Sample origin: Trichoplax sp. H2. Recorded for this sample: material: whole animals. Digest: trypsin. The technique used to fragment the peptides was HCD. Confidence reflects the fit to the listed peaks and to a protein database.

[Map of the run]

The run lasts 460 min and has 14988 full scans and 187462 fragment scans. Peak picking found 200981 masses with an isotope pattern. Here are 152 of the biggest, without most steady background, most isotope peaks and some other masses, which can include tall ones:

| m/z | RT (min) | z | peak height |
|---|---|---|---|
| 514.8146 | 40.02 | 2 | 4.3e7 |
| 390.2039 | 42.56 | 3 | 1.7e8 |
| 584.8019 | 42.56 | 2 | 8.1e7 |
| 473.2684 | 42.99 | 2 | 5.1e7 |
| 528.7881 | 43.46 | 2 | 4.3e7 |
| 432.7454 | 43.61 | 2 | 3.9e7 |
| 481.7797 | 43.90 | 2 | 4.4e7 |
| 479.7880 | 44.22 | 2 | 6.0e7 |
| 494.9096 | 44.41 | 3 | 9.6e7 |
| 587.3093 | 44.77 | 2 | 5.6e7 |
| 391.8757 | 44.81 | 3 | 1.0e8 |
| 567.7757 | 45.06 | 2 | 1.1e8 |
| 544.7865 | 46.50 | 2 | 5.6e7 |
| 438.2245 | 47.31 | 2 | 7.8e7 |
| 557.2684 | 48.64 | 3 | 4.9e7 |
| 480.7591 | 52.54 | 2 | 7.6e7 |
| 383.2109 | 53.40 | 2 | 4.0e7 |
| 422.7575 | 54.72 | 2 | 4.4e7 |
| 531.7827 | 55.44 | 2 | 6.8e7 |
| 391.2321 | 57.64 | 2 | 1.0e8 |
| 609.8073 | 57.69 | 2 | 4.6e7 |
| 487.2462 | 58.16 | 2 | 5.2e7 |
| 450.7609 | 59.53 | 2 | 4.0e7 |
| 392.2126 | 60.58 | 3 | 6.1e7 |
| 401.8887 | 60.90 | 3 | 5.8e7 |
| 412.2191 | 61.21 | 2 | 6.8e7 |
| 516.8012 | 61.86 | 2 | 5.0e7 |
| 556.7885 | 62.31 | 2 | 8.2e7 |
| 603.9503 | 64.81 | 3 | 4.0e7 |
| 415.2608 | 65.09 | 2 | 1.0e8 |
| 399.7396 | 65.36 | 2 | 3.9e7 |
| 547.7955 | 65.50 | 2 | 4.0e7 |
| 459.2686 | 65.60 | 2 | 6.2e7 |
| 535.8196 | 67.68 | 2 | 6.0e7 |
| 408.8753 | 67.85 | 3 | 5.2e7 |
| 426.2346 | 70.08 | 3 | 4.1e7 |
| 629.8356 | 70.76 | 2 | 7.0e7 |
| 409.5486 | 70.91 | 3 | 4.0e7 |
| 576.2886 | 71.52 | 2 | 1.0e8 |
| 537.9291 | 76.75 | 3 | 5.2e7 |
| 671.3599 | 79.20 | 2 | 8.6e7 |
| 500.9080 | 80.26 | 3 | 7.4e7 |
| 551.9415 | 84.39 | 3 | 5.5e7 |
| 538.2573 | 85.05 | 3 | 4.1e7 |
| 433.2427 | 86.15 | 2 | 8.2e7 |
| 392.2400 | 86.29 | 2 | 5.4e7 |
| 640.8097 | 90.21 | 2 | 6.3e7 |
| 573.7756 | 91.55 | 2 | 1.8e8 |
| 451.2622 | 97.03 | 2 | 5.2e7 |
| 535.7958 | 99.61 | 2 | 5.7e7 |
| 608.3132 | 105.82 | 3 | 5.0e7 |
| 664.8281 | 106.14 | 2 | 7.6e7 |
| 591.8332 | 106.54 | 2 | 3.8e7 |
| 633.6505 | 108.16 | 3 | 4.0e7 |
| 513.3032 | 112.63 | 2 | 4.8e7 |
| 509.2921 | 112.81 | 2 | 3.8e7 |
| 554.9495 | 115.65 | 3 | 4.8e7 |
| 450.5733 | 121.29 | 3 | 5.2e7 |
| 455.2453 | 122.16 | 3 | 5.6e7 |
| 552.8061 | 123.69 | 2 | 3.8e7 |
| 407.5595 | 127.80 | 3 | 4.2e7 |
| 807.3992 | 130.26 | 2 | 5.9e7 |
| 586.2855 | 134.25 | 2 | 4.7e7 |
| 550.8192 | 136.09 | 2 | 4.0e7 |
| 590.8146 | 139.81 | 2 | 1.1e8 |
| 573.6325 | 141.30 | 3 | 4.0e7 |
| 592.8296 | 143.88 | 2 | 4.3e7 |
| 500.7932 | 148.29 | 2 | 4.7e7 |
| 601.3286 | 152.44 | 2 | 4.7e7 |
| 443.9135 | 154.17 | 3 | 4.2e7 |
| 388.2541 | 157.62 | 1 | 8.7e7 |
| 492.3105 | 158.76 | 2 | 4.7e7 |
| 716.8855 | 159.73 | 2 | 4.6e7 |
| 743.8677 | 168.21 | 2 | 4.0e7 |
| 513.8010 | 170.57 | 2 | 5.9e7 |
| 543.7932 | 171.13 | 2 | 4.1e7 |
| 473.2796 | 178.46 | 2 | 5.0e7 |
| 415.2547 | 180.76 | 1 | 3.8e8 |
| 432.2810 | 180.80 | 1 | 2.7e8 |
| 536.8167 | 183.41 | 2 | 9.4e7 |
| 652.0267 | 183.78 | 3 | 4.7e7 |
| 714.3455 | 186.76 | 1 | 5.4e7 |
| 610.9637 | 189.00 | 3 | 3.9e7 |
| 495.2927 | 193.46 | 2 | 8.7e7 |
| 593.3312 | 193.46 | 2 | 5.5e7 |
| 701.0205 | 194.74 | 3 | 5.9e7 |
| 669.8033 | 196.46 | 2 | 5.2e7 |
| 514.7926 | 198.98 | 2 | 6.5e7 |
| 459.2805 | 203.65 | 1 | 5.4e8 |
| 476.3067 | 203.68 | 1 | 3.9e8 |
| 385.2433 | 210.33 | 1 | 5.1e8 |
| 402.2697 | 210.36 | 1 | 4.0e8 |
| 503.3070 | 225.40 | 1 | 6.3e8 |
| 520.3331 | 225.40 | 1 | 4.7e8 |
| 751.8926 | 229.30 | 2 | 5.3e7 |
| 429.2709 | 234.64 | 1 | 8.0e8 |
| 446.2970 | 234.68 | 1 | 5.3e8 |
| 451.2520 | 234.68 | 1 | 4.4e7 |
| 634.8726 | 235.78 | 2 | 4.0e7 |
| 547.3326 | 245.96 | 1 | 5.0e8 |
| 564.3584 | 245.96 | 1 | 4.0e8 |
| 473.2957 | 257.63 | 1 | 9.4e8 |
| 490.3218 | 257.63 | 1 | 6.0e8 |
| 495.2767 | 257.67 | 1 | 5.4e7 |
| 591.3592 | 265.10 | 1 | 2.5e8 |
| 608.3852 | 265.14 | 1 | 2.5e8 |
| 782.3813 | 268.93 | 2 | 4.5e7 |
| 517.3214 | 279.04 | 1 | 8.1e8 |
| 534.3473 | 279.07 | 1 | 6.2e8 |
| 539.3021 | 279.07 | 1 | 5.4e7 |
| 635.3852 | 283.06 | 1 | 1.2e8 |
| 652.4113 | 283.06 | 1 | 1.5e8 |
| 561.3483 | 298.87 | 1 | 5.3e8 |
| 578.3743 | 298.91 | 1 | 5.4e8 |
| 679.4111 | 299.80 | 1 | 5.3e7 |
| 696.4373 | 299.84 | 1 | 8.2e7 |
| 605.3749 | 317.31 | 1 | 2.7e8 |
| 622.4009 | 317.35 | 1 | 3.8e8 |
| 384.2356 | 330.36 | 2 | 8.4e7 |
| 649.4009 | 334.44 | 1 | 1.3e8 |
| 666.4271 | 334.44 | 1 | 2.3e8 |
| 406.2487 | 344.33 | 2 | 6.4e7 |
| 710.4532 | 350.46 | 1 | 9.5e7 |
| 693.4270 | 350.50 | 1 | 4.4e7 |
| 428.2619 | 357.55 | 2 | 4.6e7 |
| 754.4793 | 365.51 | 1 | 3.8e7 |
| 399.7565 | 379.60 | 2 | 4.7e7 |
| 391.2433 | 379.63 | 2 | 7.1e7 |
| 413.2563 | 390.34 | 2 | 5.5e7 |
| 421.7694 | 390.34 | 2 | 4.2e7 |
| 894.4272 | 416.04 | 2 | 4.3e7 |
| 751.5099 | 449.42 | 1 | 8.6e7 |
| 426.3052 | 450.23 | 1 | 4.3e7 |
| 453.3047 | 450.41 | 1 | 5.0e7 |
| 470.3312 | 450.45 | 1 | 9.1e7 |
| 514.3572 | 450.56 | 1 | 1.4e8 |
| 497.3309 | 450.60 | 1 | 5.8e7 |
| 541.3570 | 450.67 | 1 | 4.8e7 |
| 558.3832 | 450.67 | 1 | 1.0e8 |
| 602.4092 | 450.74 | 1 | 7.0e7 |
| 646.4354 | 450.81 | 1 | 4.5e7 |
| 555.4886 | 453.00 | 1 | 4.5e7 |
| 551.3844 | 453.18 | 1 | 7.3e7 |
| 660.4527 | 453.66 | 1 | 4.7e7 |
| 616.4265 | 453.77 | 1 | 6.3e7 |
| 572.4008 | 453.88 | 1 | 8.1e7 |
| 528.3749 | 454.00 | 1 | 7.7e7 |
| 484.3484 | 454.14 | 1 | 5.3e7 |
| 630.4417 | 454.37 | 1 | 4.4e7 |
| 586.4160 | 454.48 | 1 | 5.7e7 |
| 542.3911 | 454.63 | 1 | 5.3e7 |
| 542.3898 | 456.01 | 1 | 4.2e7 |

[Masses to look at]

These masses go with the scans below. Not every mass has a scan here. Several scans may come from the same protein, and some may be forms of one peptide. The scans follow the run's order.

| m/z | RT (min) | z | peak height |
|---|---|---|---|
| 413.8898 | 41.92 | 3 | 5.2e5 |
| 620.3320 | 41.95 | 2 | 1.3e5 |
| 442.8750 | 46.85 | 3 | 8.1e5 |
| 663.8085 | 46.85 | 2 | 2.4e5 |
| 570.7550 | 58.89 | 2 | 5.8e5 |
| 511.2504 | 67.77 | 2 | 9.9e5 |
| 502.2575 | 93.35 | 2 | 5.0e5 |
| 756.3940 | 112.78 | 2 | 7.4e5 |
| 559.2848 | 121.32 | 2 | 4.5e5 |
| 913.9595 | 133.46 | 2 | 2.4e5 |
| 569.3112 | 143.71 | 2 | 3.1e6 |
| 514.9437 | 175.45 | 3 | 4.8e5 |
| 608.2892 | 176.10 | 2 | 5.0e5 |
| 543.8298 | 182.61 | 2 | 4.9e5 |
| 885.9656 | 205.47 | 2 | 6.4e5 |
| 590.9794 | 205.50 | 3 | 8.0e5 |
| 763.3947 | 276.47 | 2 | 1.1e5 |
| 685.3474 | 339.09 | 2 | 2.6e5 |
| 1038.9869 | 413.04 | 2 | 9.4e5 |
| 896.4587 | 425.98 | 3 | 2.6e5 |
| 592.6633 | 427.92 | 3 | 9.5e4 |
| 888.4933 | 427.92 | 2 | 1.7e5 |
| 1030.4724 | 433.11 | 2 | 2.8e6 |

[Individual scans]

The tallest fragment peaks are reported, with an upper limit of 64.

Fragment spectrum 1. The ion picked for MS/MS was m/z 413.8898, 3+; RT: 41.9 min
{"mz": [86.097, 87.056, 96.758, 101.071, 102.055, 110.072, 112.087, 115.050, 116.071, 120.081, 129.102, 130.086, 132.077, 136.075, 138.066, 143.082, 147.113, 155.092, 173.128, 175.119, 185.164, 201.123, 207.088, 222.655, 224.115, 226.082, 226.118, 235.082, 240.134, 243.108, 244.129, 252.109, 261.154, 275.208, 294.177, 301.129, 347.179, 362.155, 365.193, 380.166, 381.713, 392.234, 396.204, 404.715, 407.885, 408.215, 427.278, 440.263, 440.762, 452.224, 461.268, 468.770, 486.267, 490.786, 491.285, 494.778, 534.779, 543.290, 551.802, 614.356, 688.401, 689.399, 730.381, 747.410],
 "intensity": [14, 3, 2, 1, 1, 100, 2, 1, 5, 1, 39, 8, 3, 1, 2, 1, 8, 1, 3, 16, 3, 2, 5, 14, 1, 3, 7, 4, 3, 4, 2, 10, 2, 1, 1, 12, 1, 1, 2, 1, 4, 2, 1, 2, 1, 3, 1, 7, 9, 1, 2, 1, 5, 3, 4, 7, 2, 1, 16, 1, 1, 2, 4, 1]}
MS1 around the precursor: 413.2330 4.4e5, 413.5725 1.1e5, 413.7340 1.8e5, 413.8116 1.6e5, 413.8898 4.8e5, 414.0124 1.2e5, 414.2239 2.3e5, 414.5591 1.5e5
Putative peptide: HNQISSEIRR
Certainty: 0.99
Alternative assignments: none close
Source protein: Bystin (TRIADDRAFT_61141, B3SA57, Trichoplax adhaerens)
Explained peaks:
  175.119 y1
  222.655 y3^2
  747.410 y6
  494.778 y8^2
  551.802 y9^2
  252.109 b2
  380.166 b3
  427.278 y3-17
  730.381 y6-17
  486.267 y8-17^2
  543.290 y9-17^2
  235.082 b2-17
  362.155 b3-18
  224.115 a2
  407.885 p-18^3
  408.215 p-17^3
  173.128 internal IS-28
  201.123 internal IS
  243.108 internal NQ
  86.097 imm(L/I)
  87.056 imm(N)
  101.071 imm(Q)
  102.055 imm(E)
  110.072 imm(H)
  112.087 imm(R-17)

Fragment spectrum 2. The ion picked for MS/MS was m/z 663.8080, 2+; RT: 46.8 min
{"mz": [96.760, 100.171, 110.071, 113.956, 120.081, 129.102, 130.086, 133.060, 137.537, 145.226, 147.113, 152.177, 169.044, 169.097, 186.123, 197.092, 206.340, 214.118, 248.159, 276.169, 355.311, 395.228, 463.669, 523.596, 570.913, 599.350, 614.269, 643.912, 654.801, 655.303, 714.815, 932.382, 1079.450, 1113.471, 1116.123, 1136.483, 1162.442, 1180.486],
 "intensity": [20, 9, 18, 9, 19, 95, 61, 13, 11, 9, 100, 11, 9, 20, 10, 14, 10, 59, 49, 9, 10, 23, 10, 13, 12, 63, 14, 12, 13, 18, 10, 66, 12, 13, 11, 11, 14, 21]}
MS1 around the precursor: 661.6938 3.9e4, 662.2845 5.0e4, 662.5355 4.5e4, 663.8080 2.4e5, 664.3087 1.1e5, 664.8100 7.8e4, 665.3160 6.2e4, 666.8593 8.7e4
Putative peptide: VNASC(cam)REDFTK
Certainty: 0.99
Alternative assignments: none close
Source protein: NADH dehydrogenase [ubiquinone] 1 alpha subcomplex subunit 8 (TRIADDRAFT_7491, B3RMC1, Trichoplax adhaerens)
Explained peaks:
  147.113 y1
  248.159 y2
  395.228 y3
  614.269 y10^2
  214.118 b2
  932.382 b8
  1079.450 b9
  1180.486 b10
  129.102 y1-18
  130.086 y1-17
  197.092 b2-17
  186.123 a2
  654.801 p-18^2
  120.081 imm(F)
  655.303 p-18^2 13C

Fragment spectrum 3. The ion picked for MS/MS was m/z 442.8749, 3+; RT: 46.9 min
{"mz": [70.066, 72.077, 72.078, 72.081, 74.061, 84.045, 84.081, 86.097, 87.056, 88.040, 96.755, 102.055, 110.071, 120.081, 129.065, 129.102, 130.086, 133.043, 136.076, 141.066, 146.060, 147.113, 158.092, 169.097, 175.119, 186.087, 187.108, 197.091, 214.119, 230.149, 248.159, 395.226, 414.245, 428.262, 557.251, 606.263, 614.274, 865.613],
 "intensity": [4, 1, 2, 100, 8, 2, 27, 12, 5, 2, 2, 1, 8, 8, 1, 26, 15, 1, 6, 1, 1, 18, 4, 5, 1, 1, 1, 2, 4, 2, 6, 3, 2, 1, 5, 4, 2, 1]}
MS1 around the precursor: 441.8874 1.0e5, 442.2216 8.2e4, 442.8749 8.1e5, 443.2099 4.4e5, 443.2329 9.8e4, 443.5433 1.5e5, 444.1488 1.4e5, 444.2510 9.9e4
The same neutral mass as scan 2, in a different charge state and at about the same time. Shared peaks include that scan's b2, y1, y2, y3 and y10^2.
Putative peptide: VNASC(cam)REDFTK
Certainty: 0.99
Alternative assignments: none close
Source protein: NADH dehydrogenase [ubiquinone] 1 alpha subcomplex subunit 8 (TRIADDRAFT_7491, B3RMC1, Trichoplax adhaerens)
Explained peaks:
  147.113 y1
  74.061 y1^2
  248.159 y2
  395.226 y3
  557.251 y9^2
  614.274 y10^2
  214.119 b2
  129.102 y1-18
  130.086 y1-17
  230.149 y2-18
  197.091 b2-17
  158.092 internal NA-28
  186.087 internal NA
  72.081 imm(V)
  84.045 imm(E-18)
  84.081 imm(K-17)
  87.056 imm(N)
  88.040 imm(D)
  102.055 imm(E)
  120.081 imm(F)
  133.043 imm(C(cam))

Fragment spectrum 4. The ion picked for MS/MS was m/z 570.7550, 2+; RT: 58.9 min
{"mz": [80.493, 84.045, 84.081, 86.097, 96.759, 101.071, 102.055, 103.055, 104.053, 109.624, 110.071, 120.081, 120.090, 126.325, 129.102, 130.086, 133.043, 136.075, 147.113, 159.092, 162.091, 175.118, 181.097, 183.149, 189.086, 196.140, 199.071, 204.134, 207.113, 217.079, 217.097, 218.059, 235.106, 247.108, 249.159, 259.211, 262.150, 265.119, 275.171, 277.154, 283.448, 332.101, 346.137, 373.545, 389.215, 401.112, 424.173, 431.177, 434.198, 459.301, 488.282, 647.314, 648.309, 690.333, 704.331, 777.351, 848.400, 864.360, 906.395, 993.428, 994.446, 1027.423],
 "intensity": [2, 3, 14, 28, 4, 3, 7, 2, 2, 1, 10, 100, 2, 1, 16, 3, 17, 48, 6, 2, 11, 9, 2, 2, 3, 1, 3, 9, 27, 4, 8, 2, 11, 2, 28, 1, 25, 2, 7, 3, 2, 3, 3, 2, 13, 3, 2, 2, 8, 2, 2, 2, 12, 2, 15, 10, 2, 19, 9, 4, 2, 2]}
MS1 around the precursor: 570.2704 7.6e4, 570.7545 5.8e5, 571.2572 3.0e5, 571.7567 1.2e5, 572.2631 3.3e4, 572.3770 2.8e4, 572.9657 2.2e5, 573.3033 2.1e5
Putative peptide: FSEEC(cam)VNAGK
Certainty: 0.99
Alternative assignments: none close
Source protein: LisH domain-containing protein ARMC9 (TRIADDRAFT_57604, B3RZX0, Trichoplax adhaerens)
Explained peaks:
  147.113 y1
  204.134 y2
  275.171 y3
  389.215 y4
  488.282 y5
  648.309 y6
  777.351 y7
  906.395 y8
  993.428 y9
  235.106 b2
  129.102 y1-18
  130.086 y1-17
  217.097 b2-18
  346.137 b3-18
  207.113 a2
  189.086 internal SE-28
  199.071 internal SE-18
  217.079 internal SE
  84.045 imm(E-18)
  84.081 imm(K-17)
  102.055 imm(E)
  120.081 imm(F)
  133.043 imm(C(cam))

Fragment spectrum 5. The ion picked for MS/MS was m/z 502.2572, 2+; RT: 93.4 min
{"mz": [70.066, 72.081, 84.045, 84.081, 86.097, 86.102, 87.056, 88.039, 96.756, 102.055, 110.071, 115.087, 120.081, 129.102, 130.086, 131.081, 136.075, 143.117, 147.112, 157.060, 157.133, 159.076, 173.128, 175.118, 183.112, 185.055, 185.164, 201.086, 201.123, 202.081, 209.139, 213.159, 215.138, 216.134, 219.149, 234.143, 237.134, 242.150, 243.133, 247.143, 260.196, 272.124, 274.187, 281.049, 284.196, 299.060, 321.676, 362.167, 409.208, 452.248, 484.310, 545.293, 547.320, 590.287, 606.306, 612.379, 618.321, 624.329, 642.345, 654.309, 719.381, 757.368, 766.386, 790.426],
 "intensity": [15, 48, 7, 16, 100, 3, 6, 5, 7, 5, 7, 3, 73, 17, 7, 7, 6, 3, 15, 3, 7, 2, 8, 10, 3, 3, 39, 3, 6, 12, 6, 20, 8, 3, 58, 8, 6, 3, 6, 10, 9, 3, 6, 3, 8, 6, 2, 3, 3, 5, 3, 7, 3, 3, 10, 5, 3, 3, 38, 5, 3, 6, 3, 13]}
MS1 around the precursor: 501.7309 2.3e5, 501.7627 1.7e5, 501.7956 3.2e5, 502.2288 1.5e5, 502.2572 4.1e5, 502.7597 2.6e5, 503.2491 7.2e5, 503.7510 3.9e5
Putative peptide: FVDPPVDSK
Certainty: 0.98
Alternative assignments: none close
Source protein: Large ribosomal subunit protein mL40 (TRIADDRAFT_57036, B3S0G1, Trichoplax adhaerens)
Explained peaks:
  147.112 y1
  234.143 y2
  545.293 y5
  642.345 y6
  321.676 y6^2
  757.368 y7
  247.143 b2
  362.167 b3
  129.102 y1-18
  130.086 y1-17
  216.134 y2-18
  624.329 y6-18
  219.149 a2
  409.208 internal VDPP
  70.066 imm(P)
  72.081 imm(V)
  84.081 imm(K-17)
  88.039 imm(D)
  120.081 imm(F)

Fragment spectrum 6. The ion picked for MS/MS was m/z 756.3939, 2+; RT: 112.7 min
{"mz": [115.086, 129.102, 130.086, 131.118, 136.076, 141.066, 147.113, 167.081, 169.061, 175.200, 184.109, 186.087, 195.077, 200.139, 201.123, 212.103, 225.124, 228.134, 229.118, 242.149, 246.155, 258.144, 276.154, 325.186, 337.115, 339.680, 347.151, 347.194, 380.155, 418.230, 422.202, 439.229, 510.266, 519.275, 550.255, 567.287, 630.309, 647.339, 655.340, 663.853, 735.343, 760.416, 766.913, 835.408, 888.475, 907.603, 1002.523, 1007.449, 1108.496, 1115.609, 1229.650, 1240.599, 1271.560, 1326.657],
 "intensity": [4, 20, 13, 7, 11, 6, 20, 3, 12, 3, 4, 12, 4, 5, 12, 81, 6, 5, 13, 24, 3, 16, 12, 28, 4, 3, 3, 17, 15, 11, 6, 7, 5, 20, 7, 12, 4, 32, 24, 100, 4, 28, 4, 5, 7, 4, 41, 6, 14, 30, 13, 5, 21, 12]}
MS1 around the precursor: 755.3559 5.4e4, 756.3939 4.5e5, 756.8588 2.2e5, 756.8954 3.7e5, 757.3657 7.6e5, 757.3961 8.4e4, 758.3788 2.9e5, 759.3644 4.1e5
Putative peptide: ANPNLNQIQTAAEK
Certainty: 0.99
Alternative assignments: none close
Source protein: LisH domain-containing protein ARMC9 (TRIADDRAFT_57604, B3RZX0, Trichoplax adhaerens)
Explained peaks:
  147.113 y1
  276.154 y2
  347.194 y3
  418.230 y4
  519.275 y5
  647.339 y6
  760.416 y7
  888.475 y8
  1002.523 y9
  1115.609 y10
  1229.650 y11
  663.853 y12^2
  186.087 b2
  510.266 b5
  129.102 y1-18
  130.086 y1-17
  258.144 y2-18
  630.309 y6-17
  655.340 y12-17^2
  169.061 b2-17
  380.155 b4-17
  735.343 b7-17
  184.109 internal NP-28
  200.139 internal NL-28
  212.103 internal NP
  228.134 internal NL
  242.149 internal QI
  325.186 internal PNL
  439.229 internal NPNL
  567.287 internal PNLNQ

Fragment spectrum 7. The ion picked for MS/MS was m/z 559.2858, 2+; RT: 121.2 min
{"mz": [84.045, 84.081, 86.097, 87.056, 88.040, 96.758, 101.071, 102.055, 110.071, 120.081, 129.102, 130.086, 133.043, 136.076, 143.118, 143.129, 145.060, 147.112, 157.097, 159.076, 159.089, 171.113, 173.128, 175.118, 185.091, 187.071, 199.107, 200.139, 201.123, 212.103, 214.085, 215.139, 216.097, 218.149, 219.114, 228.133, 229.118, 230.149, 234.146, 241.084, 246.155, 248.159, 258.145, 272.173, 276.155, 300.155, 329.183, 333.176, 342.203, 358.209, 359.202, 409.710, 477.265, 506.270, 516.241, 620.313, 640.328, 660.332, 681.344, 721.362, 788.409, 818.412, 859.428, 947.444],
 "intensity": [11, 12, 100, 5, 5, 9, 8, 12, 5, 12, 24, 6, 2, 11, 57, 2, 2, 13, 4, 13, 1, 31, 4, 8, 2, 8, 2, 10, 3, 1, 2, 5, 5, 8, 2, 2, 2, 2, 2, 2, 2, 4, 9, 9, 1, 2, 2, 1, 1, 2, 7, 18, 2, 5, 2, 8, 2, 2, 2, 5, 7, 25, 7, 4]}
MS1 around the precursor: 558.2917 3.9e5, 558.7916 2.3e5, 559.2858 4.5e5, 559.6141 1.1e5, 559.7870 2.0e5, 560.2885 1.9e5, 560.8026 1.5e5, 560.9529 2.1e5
Putative peptide: GIEPTNFSPR
Certainty: 0.99
Alternative assignments: none close
Source protein: CXXC motif containing zinc binding protein (TRIADDRAFT_57890, B3S1U7, Trichoplax adhaerens)
Explained peaks:
  175.118 y1
  272.173 y2
  359.202 y3
  506.270 y4
  620.313 y5
  721.362 y6
  818.412 y7
  409.710 y7^2
  947.444 y8
  171.113 b2
  300.155 b3
  143.118 a2
  157.097 internal SP-28
  185.091 internal SP
  199.107 internal PT
  216.097 internal TN
  84.045 imm(E-18)
  86.097 imm(L/I)
  87.056 imm(N)
  102.055 imm(E)
  120.081 imm(F)
Probably mixed in: SGIAFYTQTK [z=2] - b2 145.060, y1 147.112, y2 248.159, b3 258.145, b4 329.183, y4 477.265, y5 640.328

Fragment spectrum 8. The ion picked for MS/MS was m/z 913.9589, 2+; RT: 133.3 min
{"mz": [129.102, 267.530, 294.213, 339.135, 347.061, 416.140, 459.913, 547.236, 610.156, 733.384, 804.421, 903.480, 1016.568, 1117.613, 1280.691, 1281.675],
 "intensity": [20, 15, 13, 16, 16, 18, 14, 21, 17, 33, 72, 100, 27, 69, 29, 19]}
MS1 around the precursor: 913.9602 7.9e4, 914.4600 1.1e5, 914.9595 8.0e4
Putative peptide: unassigned

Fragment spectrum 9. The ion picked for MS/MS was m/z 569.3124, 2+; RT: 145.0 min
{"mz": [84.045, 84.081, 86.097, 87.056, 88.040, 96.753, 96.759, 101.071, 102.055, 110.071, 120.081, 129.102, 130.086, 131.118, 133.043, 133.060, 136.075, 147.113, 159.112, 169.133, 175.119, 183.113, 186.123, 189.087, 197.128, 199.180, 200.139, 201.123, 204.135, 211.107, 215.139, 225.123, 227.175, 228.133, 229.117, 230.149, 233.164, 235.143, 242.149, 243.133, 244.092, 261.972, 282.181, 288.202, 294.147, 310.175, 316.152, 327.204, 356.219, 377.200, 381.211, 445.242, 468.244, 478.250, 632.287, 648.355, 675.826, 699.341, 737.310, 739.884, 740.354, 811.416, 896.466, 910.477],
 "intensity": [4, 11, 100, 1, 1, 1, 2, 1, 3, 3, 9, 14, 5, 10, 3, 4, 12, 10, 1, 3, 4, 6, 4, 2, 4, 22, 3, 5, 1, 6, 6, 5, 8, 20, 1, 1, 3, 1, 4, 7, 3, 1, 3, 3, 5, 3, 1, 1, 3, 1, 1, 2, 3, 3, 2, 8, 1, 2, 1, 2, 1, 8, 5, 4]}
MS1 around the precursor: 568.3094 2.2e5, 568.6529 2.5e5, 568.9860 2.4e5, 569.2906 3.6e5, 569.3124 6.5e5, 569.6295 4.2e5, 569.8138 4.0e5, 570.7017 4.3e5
Putative peptide: LQSDLISAYK
Certainty: 0.75
Alternative assignments: none close
Source protein: LisH domain-containing protein ARMC9 (TRIADDRAFT_57604, B3RZX0, Trichoplax adhaerens), if the peptide is right
Explained peaks:
  147.113 y1
  310.175 y2
  381.211 y3
  468.244 y4
  896.466 y8
  242.149 b2
  129.102 y1-18
  130.086 y1-17
  225.123 b2-17
  811.416 b8-17
  183.113 internal IS-18
  199.180 internal LI-28
  201.123 internal IS
  227.175 internal LI
  229.117 internal DL
  84.045 imm(Q-17)
  84.081 imm(K-17)
  86.097 imm(L/I)
  88.040 imm(D)
  101.071 imm(Q)
  136.075 imm(Y)

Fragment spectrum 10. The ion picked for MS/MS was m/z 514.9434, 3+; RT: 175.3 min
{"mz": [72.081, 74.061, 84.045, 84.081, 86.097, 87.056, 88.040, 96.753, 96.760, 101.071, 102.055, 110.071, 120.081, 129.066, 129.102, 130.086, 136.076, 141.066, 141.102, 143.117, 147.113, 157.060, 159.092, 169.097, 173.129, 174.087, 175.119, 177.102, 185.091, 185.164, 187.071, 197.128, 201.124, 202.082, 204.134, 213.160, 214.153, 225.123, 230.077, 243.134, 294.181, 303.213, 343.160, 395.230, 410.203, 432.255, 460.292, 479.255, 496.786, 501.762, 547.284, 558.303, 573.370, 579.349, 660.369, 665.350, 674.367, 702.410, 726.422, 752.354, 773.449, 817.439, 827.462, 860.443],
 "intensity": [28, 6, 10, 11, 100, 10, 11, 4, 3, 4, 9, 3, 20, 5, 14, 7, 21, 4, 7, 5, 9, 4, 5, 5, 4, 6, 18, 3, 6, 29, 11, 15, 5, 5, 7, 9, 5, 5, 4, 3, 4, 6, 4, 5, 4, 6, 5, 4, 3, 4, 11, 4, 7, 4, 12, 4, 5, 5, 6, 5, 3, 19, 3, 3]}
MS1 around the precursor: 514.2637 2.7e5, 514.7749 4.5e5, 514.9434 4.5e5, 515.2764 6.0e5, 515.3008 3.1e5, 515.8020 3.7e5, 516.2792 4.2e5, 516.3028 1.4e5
Putative peptide: QLGEINDLLDEKR
Certainty: 0.99
Alternative assignments: none close
Source protein: Tropomyosin (TRIADDRAFT_51860, B3RL32, Trichoplax adhaerens)
Explained peaks:
  175.119 y1
  303.213 y2
  432.255 y3
  547.284 y4
  660.369 y5
  773.449 y6
  501.762 y8^2
  558.303 y9^2
  225.123 b2-17
  410.203 b4-18
  752.354 b7-18
  101.071 a1
  214.153 a2
  343.160 internal IND
  84.045 imm(E-18)
  84.081 imm(K-17)
  86.097 imm(L/I)
  87.056 imm(N)
  88.040 imm(D)
  102.055 imm(E)

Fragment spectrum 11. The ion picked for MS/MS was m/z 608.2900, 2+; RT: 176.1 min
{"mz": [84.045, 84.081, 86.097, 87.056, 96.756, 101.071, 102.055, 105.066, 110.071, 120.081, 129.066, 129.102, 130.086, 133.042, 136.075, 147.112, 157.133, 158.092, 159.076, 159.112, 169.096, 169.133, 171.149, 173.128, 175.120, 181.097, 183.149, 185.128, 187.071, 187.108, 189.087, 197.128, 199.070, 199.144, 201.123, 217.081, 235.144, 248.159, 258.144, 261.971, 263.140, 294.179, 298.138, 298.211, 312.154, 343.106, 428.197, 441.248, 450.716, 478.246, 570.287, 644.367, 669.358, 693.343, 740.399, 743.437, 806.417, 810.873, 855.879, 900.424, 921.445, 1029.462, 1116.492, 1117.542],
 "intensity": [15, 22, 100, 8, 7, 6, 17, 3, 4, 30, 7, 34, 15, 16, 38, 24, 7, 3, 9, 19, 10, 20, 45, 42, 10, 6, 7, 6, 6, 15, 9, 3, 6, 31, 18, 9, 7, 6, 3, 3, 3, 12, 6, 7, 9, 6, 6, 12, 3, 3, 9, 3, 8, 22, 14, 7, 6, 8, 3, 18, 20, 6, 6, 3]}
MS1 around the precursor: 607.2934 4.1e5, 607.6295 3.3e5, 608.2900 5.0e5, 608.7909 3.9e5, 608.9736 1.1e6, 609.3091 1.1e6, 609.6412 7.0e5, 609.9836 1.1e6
Putative peptide: VSEC(cam)AVEFFK
Certainty: 0.99
Alternative assignments: none close
Source protein: NADH dehydrogenase [ubiquinone] 1 alpha subcomplex subunit 8 (TRIADDRAFT_7491, B3RMC1, Trichoplax adhaerens)
Explained peaks:
  147.112 y1
  294.179 y2
  441.248 y3
  570.287 y4
  669.358 y5
  740.399 y6
  900.424 y7
  450.716 y7^2
  1029.462 y8
  1116.492 y9
  187.108 b2
  129.102 y1-18
  130.086 y1-17
  169.096 b2-18
  298.138 b3-18
  159.112 a2
  84.045 imm(E-18)
  84.081 imm(K-17)
  102.055 imm(E)
  120.081 imm(F)
  133.042 imm(C(cam))
Probably mixed in: VVVYSC(cam)PVDISQTETK [z=3] - b2 199.144, y2 248.159, b3 298.211, y4 478.246, y7 806.417, y8 921.445

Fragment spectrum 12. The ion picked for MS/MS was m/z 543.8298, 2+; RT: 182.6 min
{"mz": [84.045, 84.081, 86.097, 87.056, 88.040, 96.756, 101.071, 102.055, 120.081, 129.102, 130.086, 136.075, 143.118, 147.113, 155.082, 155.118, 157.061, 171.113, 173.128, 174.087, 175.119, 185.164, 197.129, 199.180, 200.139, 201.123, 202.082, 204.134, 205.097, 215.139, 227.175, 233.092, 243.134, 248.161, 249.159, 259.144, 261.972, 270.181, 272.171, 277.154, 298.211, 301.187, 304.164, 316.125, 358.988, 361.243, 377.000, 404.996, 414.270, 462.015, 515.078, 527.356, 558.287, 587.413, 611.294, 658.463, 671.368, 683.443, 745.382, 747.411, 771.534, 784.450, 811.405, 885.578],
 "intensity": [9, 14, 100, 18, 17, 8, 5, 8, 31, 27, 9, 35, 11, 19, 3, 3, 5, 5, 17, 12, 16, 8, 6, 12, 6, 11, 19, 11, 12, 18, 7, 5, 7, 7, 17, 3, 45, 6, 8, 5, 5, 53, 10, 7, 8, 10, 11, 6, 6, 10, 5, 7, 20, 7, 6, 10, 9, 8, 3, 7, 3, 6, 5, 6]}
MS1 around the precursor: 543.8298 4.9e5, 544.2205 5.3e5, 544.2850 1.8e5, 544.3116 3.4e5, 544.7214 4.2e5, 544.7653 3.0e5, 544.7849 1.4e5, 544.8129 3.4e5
Putative peptide: NSNLALILTK
Certainty: 0.99
Alternative assignments: none close
Source protein: AB hydrolase-1 domain-containing protein (TRIADDRAFT_58949, B3S445, Trichoplax adhaerens)
Explained peaks:
  147.113 y1
  248.161 y2
  361.243 y3
  587.413 y5
  771.534 y7
  885.578 y8
  202.082 b2
  316.125 b3
  129.102 y1-18
  130.086 y1-17
  87.056 a1
  174.087 a2
  298.211 internal LAL
  84.081 imm(K-17)
  86.097 imm(L/I)

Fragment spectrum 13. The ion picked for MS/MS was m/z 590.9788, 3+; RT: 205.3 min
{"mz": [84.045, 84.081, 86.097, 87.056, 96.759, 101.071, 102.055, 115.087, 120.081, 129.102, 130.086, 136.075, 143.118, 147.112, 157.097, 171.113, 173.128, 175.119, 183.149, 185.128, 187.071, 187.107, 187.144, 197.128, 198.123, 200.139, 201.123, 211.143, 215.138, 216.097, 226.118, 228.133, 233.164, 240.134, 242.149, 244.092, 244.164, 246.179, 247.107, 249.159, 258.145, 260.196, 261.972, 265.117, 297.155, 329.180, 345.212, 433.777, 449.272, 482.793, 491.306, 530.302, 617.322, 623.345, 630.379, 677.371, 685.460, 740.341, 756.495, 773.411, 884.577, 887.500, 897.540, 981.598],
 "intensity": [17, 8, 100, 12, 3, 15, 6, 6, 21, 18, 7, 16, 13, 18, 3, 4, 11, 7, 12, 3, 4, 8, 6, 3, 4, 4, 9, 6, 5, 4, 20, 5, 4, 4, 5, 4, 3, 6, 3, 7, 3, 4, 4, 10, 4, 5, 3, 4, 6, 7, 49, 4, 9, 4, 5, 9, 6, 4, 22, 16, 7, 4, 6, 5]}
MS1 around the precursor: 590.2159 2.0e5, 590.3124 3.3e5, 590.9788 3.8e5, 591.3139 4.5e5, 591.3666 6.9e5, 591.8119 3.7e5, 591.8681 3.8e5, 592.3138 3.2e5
Putative peptide: ITNLEGELQGVNENLK
Certainty: 0.90
Alternative assignments: none close
Source protein: Tropomyosin (TRIADDRAFT_51860, B3RL32, Trichoplax adhaerens)
Explained peaks:
  147.112 y1
  260.196 y2
  617.322 y5
  773.411 y7
  215.138 b2
  329.180 b3
  129.102 y1-18
  130.086 y1-17
  197.128 b2-18
  740.341 b7-17
  187.144 a2
  84.045 imm(E-18)
  84.081 imm(K-17)
  86.097 imm(L/I)
  87.056 imm(N)
  101.071 imm(Q)
  102.055 imm(E)

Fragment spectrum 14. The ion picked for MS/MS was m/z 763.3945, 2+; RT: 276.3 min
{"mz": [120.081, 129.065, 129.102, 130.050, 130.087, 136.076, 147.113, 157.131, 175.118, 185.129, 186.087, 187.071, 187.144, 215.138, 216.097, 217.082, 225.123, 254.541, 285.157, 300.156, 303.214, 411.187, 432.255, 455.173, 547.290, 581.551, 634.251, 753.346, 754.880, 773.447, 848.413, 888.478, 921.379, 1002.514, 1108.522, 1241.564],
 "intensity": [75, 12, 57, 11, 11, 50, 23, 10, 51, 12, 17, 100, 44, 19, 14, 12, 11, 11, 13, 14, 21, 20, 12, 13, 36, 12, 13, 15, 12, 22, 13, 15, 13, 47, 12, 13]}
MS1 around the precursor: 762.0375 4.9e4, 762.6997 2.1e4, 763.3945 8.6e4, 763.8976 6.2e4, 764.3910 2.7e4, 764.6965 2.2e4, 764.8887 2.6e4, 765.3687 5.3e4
Against scan 10, this peptide measures about 17.03 Da lighter. Shared peaks include that scan's y1, y2, y3, y4 and y6.
Putative peptide: (pyro)-QLGEINDLLDEKR
Certainty: 0.99
Alternative assignments: none close
Source protein: Tropomyosin (TRIADDRAFT_51860, B3RL32, Trichoplax adhaerens)
Explained peaks:
  175.118 y1
  303.214 y2
  432.255 y3
  547.290 y4
  773.447 y6
  888.478 y7
  1002.514 y8
  225.123 b2
  411.187 b4
  753.346 b7
  848.413 b8-18
  754.880 p-17^2
  300.156 internal LGE

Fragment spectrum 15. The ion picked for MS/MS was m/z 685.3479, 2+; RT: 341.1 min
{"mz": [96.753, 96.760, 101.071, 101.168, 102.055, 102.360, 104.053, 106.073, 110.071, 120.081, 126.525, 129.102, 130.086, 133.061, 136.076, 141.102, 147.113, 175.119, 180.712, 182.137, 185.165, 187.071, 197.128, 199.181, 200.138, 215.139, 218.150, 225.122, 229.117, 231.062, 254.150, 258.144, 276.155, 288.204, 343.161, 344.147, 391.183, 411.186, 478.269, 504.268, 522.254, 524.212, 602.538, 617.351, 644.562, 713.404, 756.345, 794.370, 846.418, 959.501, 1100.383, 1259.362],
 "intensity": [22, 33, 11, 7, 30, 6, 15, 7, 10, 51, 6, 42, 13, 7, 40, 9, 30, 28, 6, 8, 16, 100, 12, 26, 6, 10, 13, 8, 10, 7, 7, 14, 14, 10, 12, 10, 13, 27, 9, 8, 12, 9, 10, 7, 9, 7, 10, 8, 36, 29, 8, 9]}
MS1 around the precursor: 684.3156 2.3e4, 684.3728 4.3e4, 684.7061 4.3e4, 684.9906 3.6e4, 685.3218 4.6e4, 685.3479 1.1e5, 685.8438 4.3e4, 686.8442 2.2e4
Compared with scan 14, this peptide measures about 156.09 Da lighter. Shared peaks include scan 14's b2 and b4. Moved by the same mass: scan 14's y3 to 276.155 (y2 here), y6 to 617.351 (y5 here), y8 to 846.418 (y7 here).
Putative peptide: (pyro)-QLGEINDLLDEK
Certainty: 0.99
Alternative assignments: none close
Source protein: Tropomyosin (TRIADDRAFT_51860, B3RL32, Trichoplax adhaerens)
Explained peaks:
  147.113 y1
  276.155 y2
  391.183 y3
  504.268 y4
  617.351 y5
  846.418 y7
  959.501 y8
  225.122 b2
  411.186 b4
  129.102 y1-18
  130.086 y1-17
  258.144 y2-18
  197.128 a2
  254.150 a3
  343.161 internal IND
  101.071 imm(Q)
  102.055 imm(E)

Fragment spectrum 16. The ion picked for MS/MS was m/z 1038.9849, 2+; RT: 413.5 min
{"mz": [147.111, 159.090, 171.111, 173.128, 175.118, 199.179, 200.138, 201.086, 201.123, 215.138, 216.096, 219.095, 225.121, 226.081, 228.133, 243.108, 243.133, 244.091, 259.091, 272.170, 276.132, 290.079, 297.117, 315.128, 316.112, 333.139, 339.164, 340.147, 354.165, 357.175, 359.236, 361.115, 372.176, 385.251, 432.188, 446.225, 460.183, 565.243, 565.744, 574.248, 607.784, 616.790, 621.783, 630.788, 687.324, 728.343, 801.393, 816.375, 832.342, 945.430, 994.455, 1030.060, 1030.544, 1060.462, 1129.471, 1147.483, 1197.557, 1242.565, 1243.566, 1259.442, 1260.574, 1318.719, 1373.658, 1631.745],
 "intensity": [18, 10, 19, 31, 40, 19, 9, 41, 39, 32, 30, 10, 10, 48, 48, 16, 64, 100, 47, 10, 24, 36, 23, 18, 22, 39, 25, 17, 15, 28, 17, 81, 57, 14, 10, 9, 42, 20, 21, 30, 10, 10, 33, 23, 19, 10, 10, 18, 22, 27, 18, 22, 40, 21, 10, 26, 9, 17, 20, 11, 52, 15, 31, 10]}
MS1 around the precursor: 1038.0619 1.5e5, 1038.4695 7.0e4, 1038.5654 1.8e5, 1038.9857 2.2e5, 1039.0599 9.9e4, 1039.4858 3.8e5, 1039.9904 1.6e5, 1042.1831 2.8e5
Putative peptide: C(cam)EAVKDELDSILEELNEA
Certainty: 0.99
Alternative assignments: none close
Source protein: Tropomyosin (TRIADDRAFT_51860, B3RL32, Trichoplax adhaerens)
Explained peaks:
  219.095 y2
  333.139 y3
  446.225 y4
  290.079 b2
  361.115 b3
  460.183 b4
  832.342 b7
  945.430 b8
  1060.462 b9
  1147.483 b10
  574.248 b10^2
  1260.574 b11
  630.788 b11^2
  1373.658 b12
  687.324 b12^2
  1631.745 b14
  816.375 b14^2
  994.455 b17^2
  201.086 y2-18
  315.128 y3-18
  316.112 y3-17
  1129.471 b10-18
  565.243 b10-18^2
  565.744 b10-17^2
  1242.565 b11-18
  621.783 b11-18^2
  432.188 a4
  171.111 internal AV
  173.128 internal SI-28
  200.138 internal LN-28
  201.123 internal SI
  215.138 internal EL-28
  216.096 internal NE-28
  225.121 internal EL-18
  226.081 internal NE-18
  228.133 internal LN
  243.133 internal EL
  244.091 internal NE
  259.091 internal EE
  339.164 internal ELN-18
  354.165 internal LEE-18
  357.175 internal ELN
  372.176 internal LEE
  1243.566 b11-18 13C

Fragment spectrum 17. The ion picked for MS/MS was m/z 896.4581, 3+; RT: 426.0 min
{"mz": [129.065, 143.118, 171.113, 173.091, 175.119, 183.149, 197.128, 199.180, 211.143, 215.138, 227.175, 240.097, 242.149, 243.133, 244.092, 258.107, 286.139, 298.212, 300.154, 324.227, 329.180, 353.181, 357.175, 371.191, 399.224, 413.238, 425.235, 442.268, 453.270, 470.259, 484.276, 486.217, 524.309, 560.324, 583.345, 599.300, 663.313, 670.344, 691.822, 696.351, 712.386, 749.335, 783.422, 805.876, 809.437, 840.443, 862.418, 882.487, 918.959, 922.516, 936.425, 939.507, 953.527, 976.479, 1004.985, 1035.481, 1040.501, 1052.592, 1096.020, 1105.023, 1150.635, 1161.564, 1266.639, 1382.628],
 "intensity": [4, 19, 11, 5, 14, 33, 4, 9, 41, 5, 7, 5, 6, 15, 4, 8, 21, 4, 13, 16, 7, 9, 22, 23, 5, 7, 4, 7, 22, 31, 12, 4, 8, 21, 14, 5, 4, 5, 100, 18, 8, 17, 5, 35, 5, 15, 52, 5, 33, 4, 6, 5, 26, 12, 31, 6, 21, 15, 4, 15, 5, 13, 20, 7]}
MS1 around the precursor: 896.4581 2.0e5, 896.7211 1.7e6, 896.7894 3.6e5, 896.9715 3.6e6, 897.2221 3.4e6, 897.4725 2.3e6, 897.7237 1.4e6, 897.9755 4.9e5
Putative peptide: IQADYHNLIGITAELVDVMEDSIK
Certainty: 0.60
Alternative assignments: LENSIDSSMEKLAISDRGHIIDSR picked at isotope +1 (confidence 0.05)
The evidence is split between these peptides.
Source protein: LisH domain-containing protein ARMC9 (TRIADDRAFT_57604, B3RZX0, Trichoplax adhaerens), if the peptide is right
Explained peaks for the leading candidate:
  936.425 y8
  242.149 b2
  670.344 b12^2
Probably mixed in: AVDALIEQLVPLLEAGDIIIDGGNSQYTDTQRR [z=4] - b2 171.113, y1 175.119, b3 286.139, b4 357.175, b5 470.259, y4 560.324, b6 583.345, b7 712.386, b8 840.443, b9 953.527, b10 1052.592

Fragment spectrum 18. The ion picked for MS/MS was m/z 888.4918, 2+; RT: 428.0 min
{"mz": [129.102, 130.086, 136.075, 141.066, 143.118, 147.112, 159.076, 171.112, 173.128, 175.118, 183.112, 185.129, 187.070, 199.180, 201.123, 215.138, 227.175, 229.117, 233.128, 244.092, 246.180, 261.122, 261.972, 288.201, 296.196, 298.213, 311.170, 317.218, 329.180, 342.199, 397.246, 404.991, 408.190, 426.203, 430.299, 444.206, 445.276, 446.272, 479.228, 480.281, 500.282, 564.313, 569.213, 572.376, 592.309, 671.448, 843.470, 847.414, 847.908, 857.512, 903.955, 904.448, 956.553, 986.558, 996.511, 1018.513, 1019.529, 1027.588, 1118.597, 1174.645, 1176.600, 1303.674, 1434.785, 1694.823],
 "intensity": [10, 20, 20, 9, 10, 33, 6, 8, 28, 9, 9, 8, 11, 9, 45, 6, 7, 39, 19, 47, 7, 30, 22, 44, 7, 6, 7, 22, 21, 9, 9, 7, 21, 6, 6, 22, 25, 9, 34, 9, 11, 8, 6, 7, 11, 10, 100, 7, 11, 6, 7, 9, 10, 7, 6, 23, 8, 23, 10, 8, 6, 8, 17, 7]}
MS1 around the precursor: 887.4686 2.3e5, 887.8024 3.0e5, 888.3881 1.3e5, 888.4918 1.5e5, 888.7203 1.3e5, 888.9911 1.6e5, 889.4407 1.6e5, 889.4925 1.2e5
Putative peptide: DLLPYFALPFVPDLR
Certainty: 0.99
Alternative assignments: none close
Source protein: LisH domain-containing protein ARMC9 (TRIADDRAFT_57604, B3RZX0, Trichoplax adhaerens)
Explained peaks:
  175.118 y1
  288.201 y2
  500.282 y4
  843.470 y7
  956.553 y8
  1027.588 y9
  1174.645 y10
  1434.785 y12
  229.117 b2
  342.199 b3
  201.123 a2
  408.190 internal PYF
  479.228 internal PYFA
  592.309 internal PYFAL
  136.075 imm(Y)
Probably mixed in: GEGLDDAMEWLINALK [z=2] - y1 147.112, b2 187.070, b3 244.092, y4 445.276, y8 986.558, y11 1303.674

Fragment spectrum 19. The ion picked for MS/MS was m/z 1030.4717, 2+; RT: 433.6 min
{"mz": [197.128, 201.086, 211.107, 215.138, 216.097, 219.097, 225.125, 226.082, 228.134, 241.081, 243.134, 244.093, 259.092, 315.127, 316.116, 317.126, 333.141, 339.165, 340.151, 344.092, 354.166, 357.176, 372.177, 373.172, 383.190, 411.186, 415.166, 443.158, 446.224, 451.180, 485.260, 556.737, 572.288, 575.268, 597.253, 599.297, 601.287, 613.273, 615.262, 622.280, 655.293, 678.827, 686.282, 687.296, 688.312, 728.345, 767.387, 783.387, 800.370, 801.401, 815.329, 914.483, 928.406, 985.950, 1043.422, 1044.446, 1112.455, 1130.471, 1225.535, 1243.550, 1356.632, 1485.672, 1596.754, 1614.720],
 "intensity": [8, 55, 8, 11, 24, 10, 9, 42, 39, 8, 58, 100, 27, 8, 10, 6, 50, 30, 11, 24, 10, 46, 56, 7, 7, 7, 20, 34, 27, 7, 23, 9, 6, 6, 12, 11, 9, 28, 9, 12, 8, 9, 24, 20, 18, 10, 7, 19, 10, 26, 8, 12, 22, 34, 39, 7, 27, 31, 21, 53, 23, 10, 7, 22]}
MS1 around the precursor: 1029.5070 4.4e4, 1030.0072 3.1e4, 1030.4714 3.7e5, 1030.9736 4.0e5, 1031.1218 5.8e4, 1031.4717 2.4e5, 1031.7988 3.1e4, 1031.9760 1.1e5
Relative to scan 16, this peptide measures about 17.03 Da lighter. Recurring here: scan 16's y2, y3 and y4. Moved by the same mass: that scan's b3 to 344.092, b4 to 443.158, b7 to 815.329, b8 to 928.406, b10 to 1130.471.
Putative peptide: C(pyrocam)EAVKDELDSILEELNEA
Certainty: 0.70
Alternative assignments: none close
Source protein: Tropomyosin (TRIADDRAFT_51860, B3RL32, Trichoplax adhaerens), if the peptide is right
Explained peaks:
  219.097 y2
  333.141 y3
  446.224 y4
  575.268 y5
  344.092 b3
  443.158 b4
  686.282 b6
  815.329 b7
  928.406 b8
  1130.471 b10
  1243.550 b11
  622.280 b11^2
  1356.632 b12
  678.827 b12^2
  1485.672 b13
  1614.720 b14
  985.950 b17^2
  201.086 y2-18
  315.127 y3-18
  316.116 y3-17
  800.370 y7-17
  1112.455 b10-18
  556.737 b10-18^2
  1225.535 b11-18
  613.273 b11-18^2
  415.166 a4
  215.138 internal EL-28
  216.097 internal NE-28
  225.125 internal EL-18
  226.082 internal NE-18
  228.134 internal LN
  241.081 internal EE-18
  243.134 internal EL
  244.093 internal NE
  259.092 internal EE
  339.165 internal ELN-18
  354.166 internal LEE-18
  357.176 internal ELN
  372.177 internal LEE
  373.172 internal KDE
  485.260 internal ILEE

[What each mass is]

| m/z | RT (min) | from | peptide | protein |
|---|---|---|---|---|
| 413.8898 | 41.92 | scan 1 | HNQISSEIRR | Bystin (B3SA57) |
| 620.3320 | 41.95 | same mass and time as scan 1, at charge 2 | HNQISSEIRR | Bystin (B3SA57) |
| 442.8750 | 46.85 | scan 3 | VNASC(cam)REDFTK | NADH dehydrogenase [ubiquinone] 1 alpha subcomplex subunit 8 (B3RMC1) |
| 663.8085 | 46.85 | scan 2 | VNASC(cam)REDFTK | NADH dehydrogenase [ubiquinone] 1 alpha subcomplex subunit 8 (B3RMC1) |
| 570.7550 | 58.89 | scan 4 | FSEEC(cam)VNAGK | LisH domain-containing protein ARMC9 (B3RZX0) |
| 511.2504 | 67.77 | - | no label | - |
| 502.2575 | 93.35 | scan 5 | FVDPPVDSK | Large ribosomal subunit protein mL40 (B3S0G1) |
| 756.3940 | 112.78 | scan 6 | ANPNLNQIQTAAEK | LisH domain-containing protein ARMC9 (B3RZX0) |
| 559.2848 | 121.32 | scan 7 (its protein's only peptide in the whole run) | GIEPTNFSPR | CXXC motif containing zinc binding protein (B3S1U7) (rests on one peptide) |
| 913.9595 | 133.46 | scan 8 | no label | - |
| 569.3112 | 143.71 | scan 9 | LQSDLISAYK (uncertain) | LisH domain-containing protein ARMC9 (B3RZX0), if the peptide is right |
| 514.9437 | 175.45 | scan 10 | QLGEINDLLDEKR | Tropomyosin (B3RL32) |
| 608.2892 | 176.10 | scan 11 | VSEC(cam)AVEFFK | NADH dehydrogenase [ubiquinone] 1 alpha subcomplex subunit 8 (B3RMC1) |
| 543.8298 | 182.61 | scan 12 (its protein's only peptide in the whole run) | NSNLALILTK | AB hydrolase-1 domain-containing protein (B3S445) (rests on one peptide) |
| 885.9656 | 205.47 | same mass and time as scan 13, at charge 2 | ITNLEGELQGVNENLK | Tropomyosin (B3RL32) |
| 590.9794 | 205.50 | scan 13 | ITNLEGELQGVNENLK | Tropomyosin (B3RL32) |
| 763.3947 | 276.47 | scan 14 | (pyro)-QLGEINDLLDEKR | Tropomyosin (B3RL32) |
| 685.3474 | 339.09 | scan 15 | (pyro)-QLGEINDLLDEK | Tropomyosin (B3RL32) |
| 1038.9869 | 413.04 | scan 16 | C(cam)EAVKDELDSILEELNEA | Tropomyosin (B3RL32) |
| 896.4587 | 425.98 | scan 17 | IQADYHNLIGITAELVDVMEDSIK (uncertain) | LisH domain-containing protein ARMC9 (B3RZX0), if the peptide is right |
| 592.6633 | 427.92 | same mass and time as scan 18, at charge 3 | DLLPYFALPFVPDLR | LisH domain-containing protein ARMC9 (B3RZX0) |
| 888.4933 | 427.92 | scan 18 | DLLPYFALPFVPDLR | LisH domain-containing protein ARMC9 (B3RZX0) |
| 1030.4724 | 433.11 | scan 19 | C(pyrocam)EAVKDELDSILEELNEA (uncertain) | Tropomyosin (B3RL32), if the peptide is right |

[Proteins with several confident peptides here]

- Scans 2, 3 and 11: 2 peptides of NADH dehydrogenase [ubiquinone] 1 alpha subcomplex subunit 8 (TRIADDRAFT_7491, B3RMC1, Trichoplax adhaerens). These scans cover residues 52-61 and 63-73 of its 106 residues.
- Scans 4, 6 and 18: 3 peptides of LisH domain-containing protein ARMC9 (TRIADDRAFT_57604, B3RZX0, Trichoplax adhaerens). These scans cover residues 37-60 and 146-160 of its 541 residues. Scans 9 and 17 may belong here too.
- Scans 10, 13, 14, 15 and 16: 4 peptides of Tropomyosin (TRIADDRAFT_51860, B3RL32, Trichoplax adhaerens). These scans cover residues 151-166, 213-225 and 228-245 of its 245 residues. Scan 19 may belong here too.